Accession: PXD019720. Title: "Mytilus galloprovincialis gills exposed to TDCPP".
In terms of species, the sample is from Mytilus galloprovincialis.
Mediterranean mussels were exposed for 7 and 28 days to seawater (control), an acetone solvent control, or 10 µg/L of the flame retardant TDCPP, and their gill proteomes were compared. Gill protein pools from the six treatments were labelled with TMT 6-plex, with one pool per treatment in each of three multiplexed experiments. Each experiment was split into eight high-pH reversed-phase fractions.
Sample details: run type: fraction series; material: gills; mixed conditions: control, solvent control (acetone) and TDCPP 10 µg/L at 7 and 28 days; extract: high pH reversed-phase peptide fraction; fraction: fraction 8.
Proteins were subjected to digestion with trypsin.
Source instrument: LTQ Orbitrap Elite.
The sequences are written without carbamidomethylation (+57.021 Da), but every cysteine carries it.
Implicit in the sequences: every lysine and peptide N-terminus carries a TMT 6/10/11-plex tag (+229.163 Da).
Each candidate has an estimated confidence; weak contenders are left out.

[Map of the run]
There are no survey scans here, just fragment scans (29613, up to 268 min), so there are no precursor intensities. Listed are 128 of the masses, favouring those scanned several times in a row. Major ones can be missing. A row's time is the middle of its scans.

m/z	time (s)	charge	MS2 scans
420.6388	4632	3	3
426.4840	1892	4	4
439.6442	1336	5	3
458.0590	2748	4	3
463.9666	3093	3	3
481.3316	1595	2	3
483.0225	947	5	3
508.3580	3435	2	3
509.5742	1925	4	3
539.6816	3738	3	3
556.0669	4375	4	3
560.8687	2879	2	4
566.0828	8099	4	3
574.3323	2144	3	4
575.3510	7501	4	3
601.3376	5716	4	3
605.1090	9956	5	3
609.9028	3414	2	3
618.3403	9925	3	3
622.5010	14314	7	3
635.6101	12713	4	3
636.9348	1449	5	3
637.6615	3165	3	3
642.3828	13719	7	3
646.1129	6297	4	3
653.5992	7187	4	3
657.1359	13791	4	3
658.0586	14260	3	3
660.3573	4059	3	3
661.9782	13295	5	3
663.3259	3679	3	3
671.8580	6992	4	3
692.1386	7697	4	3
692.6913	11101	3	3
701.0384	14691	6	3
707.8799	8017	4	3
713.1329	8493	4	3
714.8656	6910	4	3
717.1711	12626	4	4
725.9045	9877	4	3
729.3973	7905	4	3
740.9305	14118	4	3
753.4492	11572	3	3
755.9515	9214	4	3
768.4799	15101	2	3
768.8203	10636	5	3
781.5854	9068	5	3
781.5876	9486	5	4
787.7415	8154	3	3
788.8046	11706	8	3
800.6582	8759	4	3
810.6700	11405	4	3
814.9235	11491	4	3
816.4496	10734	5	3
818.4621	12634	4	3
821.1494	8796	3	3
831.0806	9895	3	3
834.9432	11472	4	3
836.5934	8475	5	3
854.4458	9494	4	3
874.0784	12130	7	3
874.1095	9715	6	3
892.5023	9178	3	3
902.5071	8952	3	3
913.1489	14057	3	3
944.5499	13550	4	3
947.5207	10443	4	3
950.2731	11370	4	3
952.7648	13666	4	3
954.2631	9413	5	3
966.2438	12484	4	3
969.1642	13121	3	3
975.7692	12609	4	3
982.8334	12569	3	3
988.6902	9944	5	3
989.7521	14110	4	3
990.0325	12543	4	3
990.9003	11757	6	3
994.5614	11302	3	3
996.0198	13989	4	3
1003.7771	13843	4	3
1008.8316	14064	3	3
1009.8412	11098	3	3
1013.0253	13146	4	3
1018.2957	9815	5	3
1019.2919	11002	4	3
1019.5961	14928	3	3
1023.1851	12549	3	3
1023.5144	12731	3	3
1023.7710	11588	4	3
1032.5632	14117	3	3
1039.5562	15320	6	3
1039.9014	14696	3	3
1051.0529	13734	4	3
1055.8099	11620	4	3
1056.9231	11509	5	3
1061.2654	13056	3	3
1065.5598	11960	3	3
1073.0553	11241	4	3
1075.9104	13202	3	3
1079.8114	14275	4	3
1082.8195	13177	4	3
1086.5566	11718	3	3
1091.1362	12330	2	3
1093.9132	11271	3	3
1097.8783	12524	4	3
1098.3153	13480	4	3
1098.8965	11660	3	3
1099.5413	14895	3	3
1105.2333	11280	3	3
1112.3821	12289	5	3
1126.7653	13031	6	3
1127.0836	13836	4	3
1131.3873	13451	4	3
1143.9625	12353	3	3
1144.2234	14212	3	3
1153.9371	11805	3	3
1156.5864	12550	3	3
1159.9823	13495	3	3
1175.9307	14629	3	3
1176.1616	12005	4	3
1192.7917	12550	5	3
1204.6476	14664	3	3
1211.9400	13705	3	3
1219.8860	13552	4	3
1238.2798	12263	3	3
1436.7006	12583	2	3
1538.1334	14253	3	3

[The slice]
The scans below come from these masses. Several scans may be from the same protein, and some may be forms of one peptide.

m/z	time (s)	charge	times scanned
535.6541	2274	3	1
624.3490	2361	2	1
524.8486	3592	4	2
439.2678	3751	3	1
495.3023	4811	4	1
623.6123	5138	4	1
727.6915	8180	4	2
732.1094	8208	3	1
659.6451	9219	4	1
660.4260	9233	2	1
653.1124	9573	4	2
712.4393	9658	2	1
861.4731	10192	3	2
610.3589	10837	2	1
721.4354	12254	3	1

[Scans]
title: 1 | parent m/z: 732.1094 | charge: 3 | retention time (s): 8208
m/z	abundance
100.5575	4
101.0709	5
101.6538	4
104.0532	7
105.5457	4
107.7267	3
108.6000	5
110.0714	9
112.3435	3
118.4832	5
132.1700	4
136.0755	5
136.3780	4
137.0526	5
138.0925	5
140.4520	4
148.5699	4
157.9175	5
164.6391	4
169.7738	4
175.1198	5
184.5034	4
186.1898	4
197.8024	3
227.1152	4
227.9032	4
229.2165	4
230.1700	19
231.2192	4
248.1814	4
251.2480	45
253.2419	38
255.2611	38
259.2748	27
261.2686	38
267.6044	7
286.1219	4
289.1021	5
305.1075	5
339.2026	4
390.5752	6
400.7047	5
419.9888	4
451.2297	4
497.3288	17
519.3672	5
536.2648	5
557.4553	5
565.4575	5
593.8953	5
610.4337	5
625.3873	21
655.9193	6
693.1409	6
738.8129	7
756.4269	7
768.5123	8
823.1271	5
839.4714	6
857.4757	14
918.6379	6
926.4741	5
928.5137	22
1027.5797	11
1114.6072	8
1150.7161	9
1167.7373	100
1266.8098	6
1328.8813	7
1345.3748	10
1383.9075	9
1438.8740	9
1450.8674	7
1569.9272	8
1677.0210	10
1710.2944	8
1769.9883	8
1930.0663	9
Fragment ions: 101.0709 -> Q immonium; 104.0532 -> M immonium; 175.1198 -> y1; 230.1700 -> intact tag; 339.2026 -> int PLQ; 497.3288 -> b3; 625.3873 -> b4; 756.4269 -> b5; 839.4714 -> b6-18; 857.4757 -> b6; 928.5137 -> b7; 1027.5797 -> b8; 1150.7161 -> y8-17; 1167.7373 -> y8; 1266.8098 -> y9; 1569.9272 -> y12
Ranking:
#1 GPLQMTAVPTVLKPQR (90%)

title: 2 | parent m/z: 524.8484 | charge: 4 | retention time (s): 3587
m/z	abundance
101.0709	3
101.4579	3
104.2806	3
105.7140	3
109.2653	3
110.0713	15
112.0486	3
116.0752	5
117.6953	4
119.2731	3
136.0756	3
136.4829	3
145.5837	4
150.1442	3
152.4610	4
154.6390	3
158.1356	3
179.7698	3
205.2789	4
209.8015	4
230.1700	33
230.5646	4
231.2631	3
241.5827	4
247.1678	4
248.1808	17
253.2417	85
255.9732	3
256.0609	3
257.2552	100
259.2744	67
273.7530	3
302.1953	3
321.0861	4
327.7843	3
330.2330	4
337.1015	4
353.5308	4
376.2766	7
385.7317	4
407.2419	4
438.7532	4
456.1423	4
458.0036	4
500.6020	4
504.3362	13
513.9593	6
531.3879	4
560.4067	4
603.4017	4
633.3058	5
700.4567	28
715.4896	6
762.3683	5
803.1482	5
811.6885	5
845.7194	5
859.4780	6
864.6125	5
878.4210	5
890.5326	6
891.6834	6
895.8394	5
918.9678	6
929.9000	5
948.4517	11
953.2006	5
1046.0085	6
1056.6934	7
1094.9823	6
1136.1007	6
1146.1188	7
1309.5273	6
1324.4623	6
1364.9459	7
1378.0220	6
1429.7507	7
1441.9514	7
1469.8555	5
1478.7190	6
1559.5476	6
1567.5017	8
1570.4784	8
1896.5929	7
Fragment ions: 101.0709 -> Q immonium; 230.1700 -> intact tag; 330.2330 -> a1; 376.2766 -> y1; 504.3362 -> y2; 603.4017 -> y3; 700.4567 -> y4; 715.4896 -> b2
Ranking:
#1 QKPVQKPVQK (80%)

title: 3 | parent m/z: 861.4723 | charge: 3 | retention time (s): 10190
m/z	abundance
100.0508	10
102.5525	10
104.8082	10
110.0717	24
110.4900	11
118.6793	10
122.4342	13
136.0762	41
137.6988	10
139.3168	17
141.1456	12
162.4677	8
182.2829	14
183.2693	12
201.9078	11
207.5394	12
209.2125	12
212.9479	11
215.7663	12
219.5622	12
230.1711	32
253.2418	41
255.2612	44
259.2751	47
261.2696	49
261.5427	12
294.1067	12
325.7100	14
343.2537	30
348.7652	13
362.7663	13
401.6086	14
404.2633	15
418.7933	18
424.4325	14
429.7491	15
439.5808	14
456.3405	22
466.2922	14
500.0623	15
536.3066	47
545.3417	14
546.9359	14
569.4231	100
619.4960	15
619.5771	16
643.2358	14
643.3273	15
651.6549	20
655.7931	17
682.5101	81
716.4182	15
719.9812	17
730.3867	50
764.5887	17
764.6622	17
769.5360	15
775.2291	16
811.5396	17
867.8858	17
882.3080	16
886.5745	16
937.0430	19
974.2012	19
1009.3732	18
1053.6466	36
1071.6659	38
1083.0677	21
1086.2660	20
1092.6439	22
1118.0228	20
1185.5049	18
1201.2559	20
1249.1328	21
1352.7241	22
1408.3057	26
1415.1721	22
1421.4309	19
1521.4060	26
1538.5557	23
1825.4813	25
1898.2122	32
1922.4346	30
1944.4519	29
Fragment ions: 110.0717 -> H immonium; 136.0762 -> Y immonium; 230.1711 -> intact tag; 343.2537 -> b1; 456.3405 -> b2; 536.3066 -> y2; 569.4231 -> b3; 682.5101 -> b4; 730.3867 -> y4; 769.5360 -> b5; 1053.6466 -> b8-18; 1071.6659 -> b8
Ranking:
#1 LLLISNSTLYDGGYLGHCK (90%)

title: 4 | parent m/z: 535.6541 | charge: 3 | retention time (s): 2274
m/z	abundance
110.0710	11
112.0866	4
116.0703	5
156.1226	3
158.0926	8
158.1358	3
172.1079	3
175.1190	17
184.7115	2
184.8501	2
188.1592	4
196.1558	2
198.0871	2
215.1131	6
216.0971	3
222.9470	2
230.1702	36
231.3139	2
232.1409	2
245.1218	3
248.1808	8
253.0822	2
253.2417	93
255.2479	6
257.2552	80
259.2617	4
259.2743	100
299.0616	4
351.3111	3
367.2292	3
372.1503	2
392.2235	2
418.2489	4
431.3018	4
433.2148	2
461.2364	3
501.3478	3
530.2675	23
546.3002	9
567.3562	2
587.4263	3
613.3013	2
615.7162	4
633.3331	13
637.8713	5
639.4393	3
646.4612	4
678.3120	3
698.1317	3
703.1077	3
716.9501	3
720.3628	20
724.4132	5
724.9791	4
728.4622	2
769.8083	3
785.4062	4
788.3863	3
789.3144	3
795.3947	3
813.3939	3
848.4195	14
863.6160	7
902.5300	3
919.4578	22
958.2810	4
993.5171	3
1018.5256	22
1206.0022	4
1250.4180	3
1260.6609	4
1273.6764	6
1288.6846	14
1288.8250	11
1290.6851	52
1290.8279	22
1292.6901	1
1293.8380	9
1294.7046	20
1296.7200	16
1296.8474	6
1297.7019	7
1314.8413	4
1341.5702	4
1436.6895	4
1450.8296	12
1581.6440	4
Fragment ions: 112.0866 -> R-17 immonium; 158.0926 -> y1-17; 175.1190 -> y1; 215.1131 -> y2-17; 230.1702 -> intact tag; 232.1409 -> y2; 546.3002 -> y6; 587.4263 -> b1; 633.3331 -> y7; 637.8713 -> b9(2+); 720.3628 -> y8; 848.4195 -> y9; 919.4578 -> y10; 1018.5256 -> y11
Ranking:
#1 KVAQSSTGGVGR (99%)

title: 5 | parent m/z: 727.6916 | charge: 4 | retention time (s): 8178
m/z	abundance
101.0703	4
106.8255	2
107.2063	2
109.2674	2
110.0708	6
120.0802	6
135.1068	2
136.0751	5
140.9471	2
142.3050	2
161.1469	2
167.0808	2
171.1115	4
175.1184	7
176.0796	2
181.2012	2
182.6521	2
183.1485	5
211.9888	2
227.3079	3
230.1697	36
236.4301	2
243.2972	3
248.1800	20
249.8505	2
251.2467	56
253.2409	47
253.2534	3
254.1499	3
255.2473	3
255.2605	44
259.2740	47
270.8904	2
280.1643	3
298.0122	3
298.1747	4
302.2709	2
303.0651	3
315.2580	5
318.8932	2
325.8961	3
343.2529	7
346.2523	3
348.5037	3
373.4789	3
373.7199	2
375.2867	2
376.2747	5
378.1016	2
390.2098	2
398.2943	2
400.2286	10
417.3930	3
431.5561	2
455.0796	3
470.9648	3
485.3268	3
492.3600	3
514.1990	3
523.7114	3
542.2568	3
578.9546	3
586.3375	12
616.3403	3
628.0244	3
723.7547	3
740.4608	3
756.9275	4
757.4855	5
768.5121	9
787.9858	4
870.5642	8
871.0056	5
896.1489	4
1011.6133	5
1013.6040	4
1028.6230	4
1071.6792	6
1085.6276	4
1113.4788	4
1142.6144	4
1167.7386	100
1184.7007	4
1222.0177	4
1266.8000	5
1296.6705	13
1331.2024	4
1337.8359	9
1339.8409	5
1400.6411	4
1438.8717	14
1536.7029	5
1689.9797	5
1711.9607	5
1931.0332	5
Against scan 1, the neutral mass is about 713.43 Da heavier. The peaks in common include that scan's y1, y8 and y9.
Fragment ions: 101.0703 -> Q immonium; 175.1184 -> y1; 230.1697 -> intact tag; 280.1643 -> int VPT-18; 298.1747 -> int VPT; 315.2580 -> a1; 343.2529 -> b1; 400.2286 -> y3; 485.3268 -> y6(2+); 586.3375 -> b3; 740.4608 -> y4-17; 757.4855 -> y4; 768.5121 -> int PTVLK; 870.5642 -> y5; 871.0056 -> b12(2+); 1167.7386 -> y8; 1266.8000 -> y9; 1337.8359 -> y10
Ranking:
#1 IQDKGPLQMTAVPTVLKPQR (99%)

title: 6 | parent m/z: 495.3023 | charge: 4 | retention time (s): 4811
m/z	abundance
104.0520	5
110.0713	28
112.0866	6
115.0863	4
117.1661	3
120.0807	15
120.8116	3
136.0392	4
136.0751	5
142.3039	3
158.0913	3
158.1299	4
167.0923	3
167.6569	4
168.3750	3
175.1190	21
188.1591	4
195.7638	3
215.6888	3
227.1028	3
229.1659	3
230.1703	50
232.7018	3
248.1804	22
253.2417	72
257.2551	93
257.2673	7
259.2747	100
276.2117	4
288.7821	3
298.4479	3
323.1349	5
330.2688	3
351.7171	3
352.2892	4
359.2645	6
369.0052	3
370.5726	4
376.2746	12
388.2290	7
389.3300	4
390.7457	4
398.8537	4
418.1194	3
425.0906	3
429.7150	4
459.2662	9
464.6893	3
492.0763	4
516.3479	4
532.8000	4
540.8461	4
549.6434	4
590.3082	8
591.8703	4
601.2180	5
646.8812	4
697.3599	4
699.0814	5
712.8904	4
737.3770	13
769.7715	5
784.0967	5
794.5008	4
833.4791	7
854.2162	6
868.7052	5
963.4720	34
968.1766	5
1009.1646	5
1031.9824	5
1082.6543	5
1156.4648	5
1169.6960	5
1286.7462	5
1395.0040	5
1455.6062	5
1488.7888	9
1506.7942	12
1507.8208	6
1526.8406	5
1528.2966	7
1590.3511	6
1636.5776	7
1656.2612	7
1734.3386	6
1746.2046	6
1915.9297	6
Fragment ions: 104.0520 -> M immonium; 112.0866 -> R-17 immonium; 120.0807 -> F immonium; 158.0913 -> y1-17; 175.1190 -> y1; 230.1703 -> intact tag; 388.2290 -> y4; 459.2662 -> y5; 590.3082 -> y6; 737.3770 -> y7; 963.4720 -> y9
Ranking:
#1 KAKPEFMAAAAR (90%)

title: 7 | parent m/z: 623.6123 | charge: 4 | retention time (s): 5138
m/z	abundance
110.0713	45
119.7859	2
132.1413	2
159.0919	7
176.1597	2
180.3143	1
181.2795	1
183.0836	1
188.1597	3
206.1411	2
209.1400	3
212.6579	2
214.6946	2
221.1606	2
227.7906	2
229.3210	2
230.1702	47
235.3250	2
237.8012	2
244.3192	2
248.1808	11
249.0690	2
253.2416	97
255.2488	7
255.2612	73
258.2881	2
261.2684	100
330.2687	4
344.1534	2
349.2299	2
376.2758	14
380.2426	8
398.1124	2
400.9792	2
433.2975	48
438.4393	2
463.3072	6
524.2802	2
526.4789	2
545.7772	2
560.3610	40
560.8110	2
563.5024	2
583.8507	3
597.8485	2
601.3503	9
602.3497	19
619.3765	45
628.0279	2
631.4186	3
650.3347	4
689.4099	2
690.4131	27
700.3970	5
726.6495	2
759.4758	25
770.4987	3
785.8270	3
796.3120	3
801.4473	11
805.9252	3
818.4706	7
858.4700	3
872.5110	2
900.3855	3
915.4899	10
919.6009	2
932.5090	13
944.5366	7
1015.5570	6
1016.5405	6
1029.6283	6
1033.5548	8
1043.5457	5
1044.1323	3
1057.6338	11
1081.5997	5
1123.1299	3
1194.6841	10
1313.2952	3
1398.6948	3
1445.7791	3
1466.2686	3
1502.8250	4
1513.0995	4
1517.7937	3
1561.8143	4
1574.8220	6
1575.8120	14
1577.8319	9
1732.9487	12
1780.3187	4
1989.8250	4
Fragment ions: 159.0919 -> W immonium; 230.1702 -> intact tag; 344.1534 -> int TNQ; 376.2758 -> y1; 380.2426 -> b3(2+); 433.2975 -> y2; 601.3503 -> b10(3+); 602.3497 -> y3-17; 619.3765 -> y3; 690.4131 -> y4; 700.3970 -> int PNKM; 759.4758 -> b3; 801.4473 -> y5-17; 818.4706 -> y5; 858.4700 -> y11-17(2+); 915.4899 -> y6-17; 932.5090 -> y6; 1015.5570 -> y7-18; 1016.5405 -> y7-17; 1033.5548 -> y7; 1732.9487 -> y11
Ranking:
#1 GKDPNKMTNQAWGK (99%)

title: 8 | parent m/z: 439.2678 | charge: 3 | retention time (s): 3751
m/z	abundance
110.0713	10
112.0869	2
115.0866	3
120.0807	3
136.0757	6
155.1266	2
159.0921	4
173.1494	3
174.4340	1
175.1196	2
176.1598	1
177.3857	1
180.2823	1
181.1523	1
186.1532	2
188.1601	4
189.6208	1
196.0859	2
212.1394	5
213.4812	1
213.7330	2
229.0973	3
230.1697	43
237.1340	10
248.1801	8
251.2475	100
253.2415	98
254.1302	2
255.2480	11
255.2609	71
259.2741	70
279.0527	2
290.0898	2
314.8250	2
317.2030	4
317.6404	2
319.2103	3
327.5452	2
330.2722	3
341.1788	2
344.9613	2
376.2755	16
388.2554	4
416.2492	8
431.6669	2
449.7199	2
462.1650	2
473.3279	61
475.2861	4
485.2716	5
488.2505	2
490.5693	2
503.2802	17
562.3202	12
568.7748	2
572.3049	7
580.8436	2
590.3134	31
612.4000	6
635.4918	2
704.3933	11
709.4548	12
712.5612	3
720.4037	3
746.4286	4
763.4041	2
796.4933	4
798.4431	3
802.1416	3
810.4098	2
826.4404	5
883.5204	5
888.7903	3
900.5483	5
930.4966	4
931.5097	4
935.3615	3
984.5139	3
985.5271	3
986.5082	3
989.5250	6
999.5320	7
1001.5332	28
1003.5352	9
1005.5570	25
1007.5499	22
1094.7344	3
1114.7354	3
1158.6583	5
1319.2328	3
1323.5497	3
Fragment ions: 112.0869 -> R-17 immonium; 159.0921 -> W immonium; 230.1697 -> intact tag; 376.2755 -> y1; 388.2554 -> a1; 416.2492 -> b1; 473.3279 -> y2; 475.2861 -> a2; 485.2716 -> b2-18; 503.2802 -> b2; 562.3202 -> a3; 572.3049 -> b3-18; 590.3134 -> b3; 612.4000 -> y3-17; 709.4548 -> y4-17; 796.4933 -> y5-17; 826.4404 -> b5-17; 883.5204 -> y6-17; 900.5483 -> y6
Ranking:
#1 WSSPRPK (75%)

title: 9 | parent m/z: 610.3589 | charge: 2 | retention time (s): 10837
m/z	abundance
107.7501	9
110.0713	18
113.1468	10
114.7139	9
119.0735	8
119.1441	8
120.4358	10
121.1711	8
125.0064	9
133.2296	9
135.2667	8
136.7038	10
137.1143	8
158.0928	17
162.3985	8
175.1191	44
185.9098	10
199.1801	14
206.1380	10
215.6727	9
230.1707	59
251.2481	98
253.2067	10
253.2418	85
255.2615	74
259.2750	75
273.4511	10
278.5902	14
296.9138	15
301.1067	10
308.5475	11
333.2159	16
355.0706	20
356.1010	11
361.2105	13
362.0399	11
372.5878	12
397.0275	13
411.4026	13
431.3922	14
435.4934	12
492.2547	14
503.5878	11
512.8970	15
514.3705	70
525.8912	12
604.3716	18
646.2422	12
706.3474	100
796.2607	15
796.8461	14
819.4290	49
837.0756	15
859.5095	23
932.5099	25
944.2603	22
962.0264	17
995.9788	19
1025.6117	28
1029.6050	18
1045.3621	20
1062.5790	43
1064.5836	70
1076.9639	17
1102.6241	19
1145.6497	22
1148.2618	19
Fragment ions: 158.0928 -> y1-17; 175.1191 -> y1; 230.1707 -> intact tag; 333.2159 -> a1; 361.2105 -> b1; 492.2547 -> b2; 514.3705 -> y4; 706.3474 -> b4; 819.4290 -> b5; 859.5095 -> y7; 932.5099 -> b6
Ranking:
#1 MMVDLLLR (98%)

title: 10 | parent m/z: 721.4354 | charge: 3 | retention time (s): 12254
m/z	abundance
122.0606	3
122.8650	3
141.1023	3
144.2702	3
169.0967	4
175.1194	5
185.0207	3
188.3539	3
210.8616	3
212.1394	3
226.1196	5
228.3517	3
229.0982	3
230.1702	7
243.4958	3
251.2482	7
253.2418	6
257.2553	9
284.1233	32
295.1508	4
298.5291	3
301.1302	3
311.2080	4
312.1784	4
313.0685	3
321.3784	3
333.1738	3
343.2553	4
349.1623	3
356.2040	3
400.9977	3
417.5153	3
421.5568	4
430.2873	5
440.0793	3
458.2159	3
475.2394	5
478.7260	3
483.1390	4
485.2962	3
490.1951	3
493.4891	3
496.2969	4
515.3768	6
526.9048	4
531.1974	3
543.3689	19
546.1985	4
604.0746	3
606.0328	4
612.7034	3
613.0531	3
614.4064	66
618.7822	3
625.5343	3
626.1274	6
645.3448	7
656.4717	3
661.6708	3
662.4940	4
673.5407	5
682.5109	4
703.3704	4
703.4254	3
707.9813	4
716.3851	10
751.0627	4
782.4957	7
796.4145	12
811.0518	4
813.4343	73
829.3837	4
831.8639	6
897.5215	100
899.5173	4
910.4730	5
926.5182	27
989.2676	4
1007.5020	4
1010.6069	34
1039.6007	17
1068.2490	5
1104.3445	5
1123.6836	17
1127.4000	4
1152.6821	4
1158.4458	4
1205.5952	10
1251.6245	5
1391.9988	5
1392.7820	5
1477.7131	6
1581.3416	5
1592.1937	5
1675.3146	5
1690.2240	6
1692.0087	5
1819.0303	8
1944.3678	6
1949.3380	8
Fragment ions: 141.1023 -> int AP-28; 169.0967 -> int AP; 175.1194 -> y1; 226.1196 -> int PAG; 230.1702 -> intact tag; 284.1233 -> int PAD; 295.1508 -> y2-17; 301.1302 -> int YH; 312.1784 -> y2; 343.2553 -> b1; 430.2873 -> b2; 458.2159 -> y3-17; 475.2394 -> y3; 515.3768 -> a3; 543.3689 -> b3; 614.4064 -> b4; 645.3448 -> y5; 716.3851 -> y6; 782.4957 -> b6; 796.4145 -> y7-17; 813.4343 -> y7; 897.5215 -> b7; 926.5182 -> y8; 1010.6069 -> b8; 1039.6007 -> y9; 1123.6836 -> b9; 1152.6821 -> y10
Ranking:
#1 ISLAPADLLILPAGIYHR (99%)

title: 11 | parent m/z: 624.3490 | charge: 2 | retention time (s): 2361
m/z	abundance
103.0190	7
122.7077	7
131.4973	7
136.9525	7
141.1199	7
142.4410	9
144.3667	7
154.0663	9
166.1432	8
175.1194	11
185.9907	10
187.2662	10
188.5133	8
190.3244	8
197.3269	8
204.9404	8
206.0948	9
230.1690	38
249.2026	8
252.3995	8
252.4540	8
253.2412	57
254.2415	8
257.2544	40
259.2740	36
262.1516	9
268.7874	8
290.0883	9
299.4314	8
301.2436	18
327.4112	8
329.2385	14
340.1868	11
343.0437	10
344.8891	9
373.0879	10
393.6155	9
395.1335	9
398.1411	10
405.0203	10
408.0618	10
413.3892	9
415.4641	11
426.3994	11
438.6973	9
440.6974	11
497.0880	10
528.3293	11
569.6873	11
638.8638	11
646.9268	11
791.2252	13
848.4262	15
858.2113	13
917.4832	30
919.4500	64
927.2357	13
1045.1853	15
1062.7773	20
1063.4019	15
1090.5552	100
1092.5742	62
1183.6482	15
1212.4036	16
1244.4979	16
Relative to scan 4, this peptide measures about 357.26 Da lighter. Shared peaks include scan 4's y1, y9 and y10.
Fragment ions: 175.1194 -> y1; 230.1690 -> intact tag; 301.2436 -> a1; 329.2385 -> b1; 528.3293 -> b3; 848.4262 -> y9; 917.4832 -> b8; 919.4500 -> y10
Ranking:
#1 VAQSSTGGVGR (98%)

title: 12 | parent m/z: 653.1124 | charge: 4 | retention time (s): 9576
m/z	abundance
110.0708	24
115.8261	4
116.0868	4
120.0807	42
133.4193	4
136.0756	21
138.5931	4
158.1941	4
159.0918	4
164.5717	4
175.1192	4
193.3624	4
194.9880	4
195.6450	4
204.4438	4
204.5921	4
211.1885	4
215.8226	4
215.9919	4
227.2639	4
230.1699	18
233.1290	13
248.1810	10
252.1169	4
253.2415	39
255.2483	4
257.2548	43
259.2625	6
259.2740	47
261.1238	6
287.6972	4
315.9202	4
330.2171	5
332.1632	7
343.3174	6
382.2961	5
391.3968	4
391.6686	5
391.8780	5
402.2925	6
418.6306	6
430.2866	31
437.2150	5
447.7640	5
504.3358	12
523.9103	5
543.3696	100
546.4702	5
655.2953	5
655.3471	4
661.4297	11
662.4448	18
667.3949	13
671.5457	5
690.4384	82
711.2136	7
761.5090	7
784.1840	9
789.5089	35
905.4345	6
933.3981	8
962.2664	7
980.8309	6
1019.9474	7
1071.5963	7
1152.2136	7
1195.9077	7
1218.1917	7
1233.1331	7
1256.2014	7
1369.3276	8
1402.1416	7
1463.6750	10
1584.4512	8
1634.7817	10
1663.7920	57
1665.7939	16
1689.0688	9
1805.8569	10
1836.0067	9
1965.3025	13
Fragment ions: 110.0708 -> H immonium; 120.0807 -> F immonium; 136.0756 -> Y immonium; 159.0918 -> W immonium; 230.1699 -> intact tag; 332.1632 -> int PYA; 402.2925 -> a2; 430.2866 -> b2; 437.2150 -> int ALHD; 504.3358 -> y3; 543.3696 -> b3; 662.4448 -> a4; 667.3949 -> y4; 690.4384 -> b4; 761.5090 -> a5; 789.5089 -> b5
Ranking:
#1 TVLFVPYALHDRDWYAGK (90%)

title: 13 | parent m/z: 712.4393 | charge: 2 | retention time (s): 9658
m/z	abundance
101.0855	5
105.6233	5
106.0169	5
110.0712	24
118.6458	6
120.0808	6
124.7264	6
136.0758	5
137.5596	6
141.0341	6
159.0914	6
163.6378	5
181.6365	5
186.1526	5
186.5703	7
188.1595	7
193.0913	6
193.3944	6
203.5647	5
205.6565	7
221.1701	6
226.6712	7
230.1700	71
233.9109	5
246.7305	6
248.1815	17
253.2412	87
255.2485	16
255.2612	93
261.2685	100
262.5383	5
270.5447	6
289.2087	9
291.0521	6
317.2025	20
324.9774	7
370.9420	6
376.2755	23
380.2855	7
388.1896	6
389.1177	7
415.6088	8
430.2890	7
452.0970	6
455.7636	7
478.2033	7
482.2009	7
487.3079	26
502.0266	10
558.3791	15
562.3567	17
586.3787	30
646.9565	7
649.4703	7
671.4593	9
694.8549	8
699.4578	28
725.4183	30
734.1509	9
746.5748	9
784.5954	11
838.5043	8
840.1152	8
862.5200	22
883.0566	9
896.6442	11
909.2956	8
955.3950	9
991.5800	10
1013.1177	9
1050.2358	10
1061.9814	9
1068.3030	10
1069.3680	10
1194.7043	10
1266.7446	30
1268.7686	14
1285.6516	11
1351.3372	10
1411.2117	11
Fragment ions: 136.0758 -> Y immonium; 159.0914 -> W immonium; 230.1700 -> intact tag; 289.2087 -> a1; 317.2025 -> b1; 376.2755 -> y1; 430.2890 -> b2; 487.3079 -> b3; 558.3791 -> a4; 562.3567 -> y2; 586.3787 -> b4; 699.4578 -> b5; 725.4183 -> y3; 838.5043 -> y4; 862.5200 -> b6
Ranking:
#1 SLGVLYWK (99%)

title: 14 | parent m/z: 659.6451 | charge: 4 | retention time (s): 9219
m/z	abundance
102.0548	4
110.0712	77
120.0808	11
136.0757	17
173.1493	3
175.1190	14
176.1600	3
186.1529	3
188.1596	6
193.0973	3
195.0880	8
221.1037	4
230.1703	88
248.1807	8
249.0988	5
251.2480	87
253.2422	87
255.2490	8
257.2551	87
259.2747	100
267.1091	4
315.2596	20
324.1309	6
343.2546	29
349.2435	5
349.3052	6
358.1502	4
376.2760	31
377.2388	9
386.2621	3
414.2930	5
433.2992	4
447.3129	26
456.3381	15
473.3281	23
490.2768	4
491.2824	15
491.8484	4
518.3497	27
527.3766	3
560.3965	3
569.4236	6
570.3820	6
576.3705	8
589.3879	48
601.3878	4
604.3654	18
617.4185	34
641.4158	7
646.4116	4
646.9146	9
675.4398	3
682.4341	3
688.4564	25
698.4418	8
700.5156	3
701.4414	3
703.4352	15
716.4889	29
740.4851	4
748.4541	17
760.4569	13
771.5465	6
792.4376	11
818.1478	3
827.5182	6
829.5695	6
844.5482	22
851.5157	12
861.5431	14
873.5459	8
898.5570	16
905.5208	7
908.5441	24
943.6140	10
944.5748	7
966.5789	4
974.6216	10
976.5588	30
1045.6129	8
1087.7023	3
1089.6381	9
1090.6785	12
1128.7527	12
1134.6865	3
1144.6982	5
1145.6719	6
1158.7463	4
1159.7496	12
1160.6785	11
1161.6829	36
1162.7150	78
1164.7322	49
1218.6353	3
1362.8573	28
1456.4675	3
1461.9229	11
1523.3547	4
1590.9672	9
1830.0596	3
Fragment ions: 102.0548 -> E immonium; 110.0712 -> H immonium; 120.0808 -> F immonium; 136.0757 -> Y immonium; 230.1703 -> intact tag; 315.2596 -> a1; 324.1309 -> int EHG; 343.2546 -> b1; 358.1502 -> int HGY; 376.2760 -> y1; 447.3129 -> y2; 518.3497 -> y3; 589.3879 -> y4; 646.4116 -> b7(2+); 688.4564 -> y5; 700.5156 -> b2; 771.5465 -> b3; 851.5157 -> y6; 908.5441 -> y7; 1128.7527 -> b6; 1362.8573 -> b8; 1461.9229 -> b9; 1590.9672 -> b10
Ranking:
#1 IKAPLFYAVEHGYVAAAK (99%)
Apparently also in the isolation window: FNLVGLAK (2+), giving 491.2824 -> b2; 560.3965 -> y3; 604.3654 -> b3; 617.4185 -> y4; 703.4352 -> b4; 716.4889 -> y5; 760.4569 -> b5; 829.5695 -> y6; 873.5459 -> b6; 943.6140 -> y7; 944.5748 -> b7

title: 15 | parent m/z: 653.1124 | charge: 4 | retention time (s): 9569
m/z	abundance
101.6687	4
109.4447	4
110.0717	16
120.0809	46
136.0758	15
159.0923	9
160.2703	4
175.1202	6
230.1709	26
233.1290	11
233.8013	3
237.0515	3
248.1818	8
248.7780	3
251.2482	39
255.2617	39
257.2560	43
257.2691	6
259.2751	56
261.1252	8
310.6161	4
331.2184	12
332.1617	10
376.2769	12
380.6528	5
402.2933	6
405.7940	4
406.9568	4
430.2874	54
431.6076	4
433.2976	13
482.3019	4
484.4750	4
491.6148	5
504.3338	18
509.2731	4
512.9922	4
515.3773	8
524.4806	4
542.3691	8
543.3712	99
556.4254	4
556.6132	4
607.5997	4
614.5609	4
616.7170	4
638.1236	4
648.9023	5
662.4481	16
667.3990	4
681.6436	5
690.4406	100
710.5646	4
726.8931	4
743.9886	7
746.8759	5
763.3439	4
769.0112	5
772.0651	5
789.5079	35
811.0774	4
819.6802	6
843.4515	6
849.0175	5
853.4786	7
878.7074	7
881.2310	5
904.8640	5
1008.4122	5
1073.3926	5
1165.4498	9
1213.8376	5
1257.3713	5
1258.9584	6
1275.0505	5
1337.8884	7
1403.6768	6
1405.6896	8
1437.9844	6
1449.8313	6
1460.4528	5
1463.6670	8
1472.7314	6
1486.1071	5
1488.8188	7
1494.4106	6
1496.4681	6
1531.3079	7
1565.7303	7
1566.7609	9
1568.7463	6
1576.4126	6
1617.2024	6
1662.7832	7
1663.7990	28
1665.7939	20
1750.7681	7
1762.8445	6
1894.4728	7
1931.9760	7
The same precursor as scan 12 and at about the same time. The peaks in common include that scan's b2, b3, b4, b5, y3 and y4.
Fragment ions: 110.0717 -> H immonium; 120.0809 -> F immonium; 136.0758 -> Y immonium; 159.0923 -> W immonium; 230.1709 -> intact tag; 233.1290 -> int PY-28; 261.1252 -> int PY; 331.2184 -> b1; 332.1617 -> int PYA; 376.2769 -> y1; 402.2933 -> a2; 430.2874 -> b2; 433.2976 -> y2; 504.3338 -> y3; 515.3773 -> a3; 543.3712 -> b3; 662.4481 -> a4; 667.3990 -> y4; 690.4406 -> b4; 789.5079 -> b5; 853.4786 -> y5
Ranking:
#1 TVLFVPYALHDRDWYAGK (99%)

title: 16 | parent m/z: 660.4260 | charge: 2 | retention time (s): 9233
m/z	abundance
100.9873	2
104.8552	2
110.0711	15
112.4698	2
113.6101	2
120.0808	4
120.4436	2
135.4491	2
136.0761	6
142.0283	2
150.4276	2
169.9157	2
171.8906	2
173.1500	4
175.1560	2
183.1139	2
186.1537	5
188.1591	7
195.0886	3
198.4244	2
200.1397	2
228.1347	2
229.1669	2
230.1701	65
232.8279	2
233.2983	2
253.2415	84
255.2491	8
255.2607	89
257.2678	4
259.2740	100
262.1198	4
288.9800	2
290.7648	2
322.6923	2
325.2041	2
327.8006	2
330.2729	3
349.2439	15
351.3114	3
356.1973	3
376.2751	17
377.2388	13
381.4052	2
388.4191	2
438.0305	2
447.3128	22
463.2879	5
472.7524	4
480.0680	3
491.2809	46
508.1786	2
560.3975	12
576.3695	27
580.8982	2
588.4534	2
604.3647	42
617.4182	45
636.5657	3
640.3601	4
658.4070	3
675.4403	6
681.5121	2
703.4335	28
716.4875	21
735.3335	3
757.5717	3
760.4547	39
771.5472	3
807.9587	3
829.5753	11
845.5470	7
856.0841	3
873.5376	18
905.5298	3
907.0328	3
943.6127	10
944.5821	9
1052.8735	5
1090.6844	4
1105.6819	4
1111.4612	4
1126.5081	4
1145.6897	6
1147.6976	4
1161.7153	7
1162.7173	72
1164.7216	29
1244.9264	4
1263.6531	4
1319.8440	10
Fragment ions: 120.0808 -> F immonium; 230.1701 -> intact tag; 349.2439 -> a1; 376.2751 -> y1; 377.2388 -> b1; 447.3128 -> y2; 463.2879 -> a2; 491.2809 -> b2; 560.3975 -> y3; 576.3695 -> a3; 604.3647 -> b3; 617.4182 -> y4; 675.4403 -> a4; 703.4335 -> b4; 716.4875 -> y5; 760.4547 -> b5; 829.5753 -> y6; 845.5470 -> a6; 873.5376 -> b6; 943.6127 -> y7; 944.5821 -> b7; 1319.8440 -> parent
Ranking:
#1 FNLVGLAK (99%)

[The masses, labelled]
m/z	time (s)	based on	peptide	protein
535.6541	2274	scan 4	KVAQSSTGGVGR	Tubulin polymerization-promoting protein family member 3 (A0A8B6EIH5)
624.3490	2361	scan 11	VAQSSTGGVGR	Tubulin polymerization-promoting protein family member 3 (A0A8B6EIH5)
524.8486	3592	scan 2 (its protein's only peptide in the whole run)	QKPVQKPVQK (uncertain)	Uncharacterized protein (A0A8B6F2H9), if the peptide is right (rests on one peptide)
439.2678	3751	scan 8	WSSPRPK (uncertain)	Uncharacterized protein (A0A8B6FD06), if the peptide is right
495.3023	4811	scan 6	KAKPEFMAAAAR	Protein disulfide isomerase family A, member 5 (A0A8B6H751)
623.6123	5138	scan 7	GKDPNKMTNQAWGK	Tubulin polymerization-promoting protein family member 3 (A0A8B6EIH5)
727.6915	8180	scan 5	IQDKGPLQMTAVPTVLKPQR	Uncharacterized protein (A0A8B6G177)
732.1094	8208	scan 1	GPLQMTAVPTVLKPQR	Uncharacterized protein (A0A8B6G177)
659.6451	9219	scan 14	IKAPLFYAVEHGYVAAAK	Uncharacterized protein (A0A8B6FD06)
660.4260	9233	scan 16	FNLVGLAK	Tubulin polymerization-promoting protein family member 3 (A0A8B6EIH5)
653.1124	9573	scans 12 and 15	TVLFVPYALHDRDWYAGK	dipeptidase E (A0A8B6CBT9)
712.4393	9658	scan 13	SLGVLYWK	acireductone dioxygenase (Fe(2+)-requiring) (A0A8B6EJI2)
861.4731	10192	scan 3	LLLISNSTLYDGGYLGHCK	dipeptidase E (A0A8B6CBT9)
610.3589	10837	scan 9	MMVDLLLR	Uncharacterized protein (A0A8B6FD06)
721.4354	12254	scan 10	ISLAPADLLILPAGIYHR	acireductone dioxygenase (Fe(2+)-requiring) (A0A8B6EJI2)

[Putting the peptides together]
- Scans 1 and 5: 2 peptides of Uncharacterized protein (MGAL_10B033650, A0A8B6G177). These scans cover residues 168-187 of its 421 residues.
- Scans 3, 12 and 15: 2 peptides of dipeptidase E (MGAL_10B039116, A0A8B6CBT9). These scans cover residues 4-22 and 35-52 of its 239 residues.
- Scans 4, 7, 11 and 16: 4 peptides of Tubulin polymerization-promoting protein family member 3 (MGAL_10B070910, A0A8B6EIH5). These scans cover residues 17-38 and 119-130 of its 179 residues.
- Scans 9 and 14: 2 peptides of Uncharacterized protein (MGAL_10B005399, A0A8B6FD06). These scans cover residues 200-217 and 247-254 of its 596 residues. Scan 8 may belong here too.
- Scans 10 and 13: 2 peptides of acireductone dioxygenase (Fe(2+)-requiring) (MGAL_10B026780, A0A8B6EJI2). These scans cover residues 73-80 and 154-171 of its 216 residues.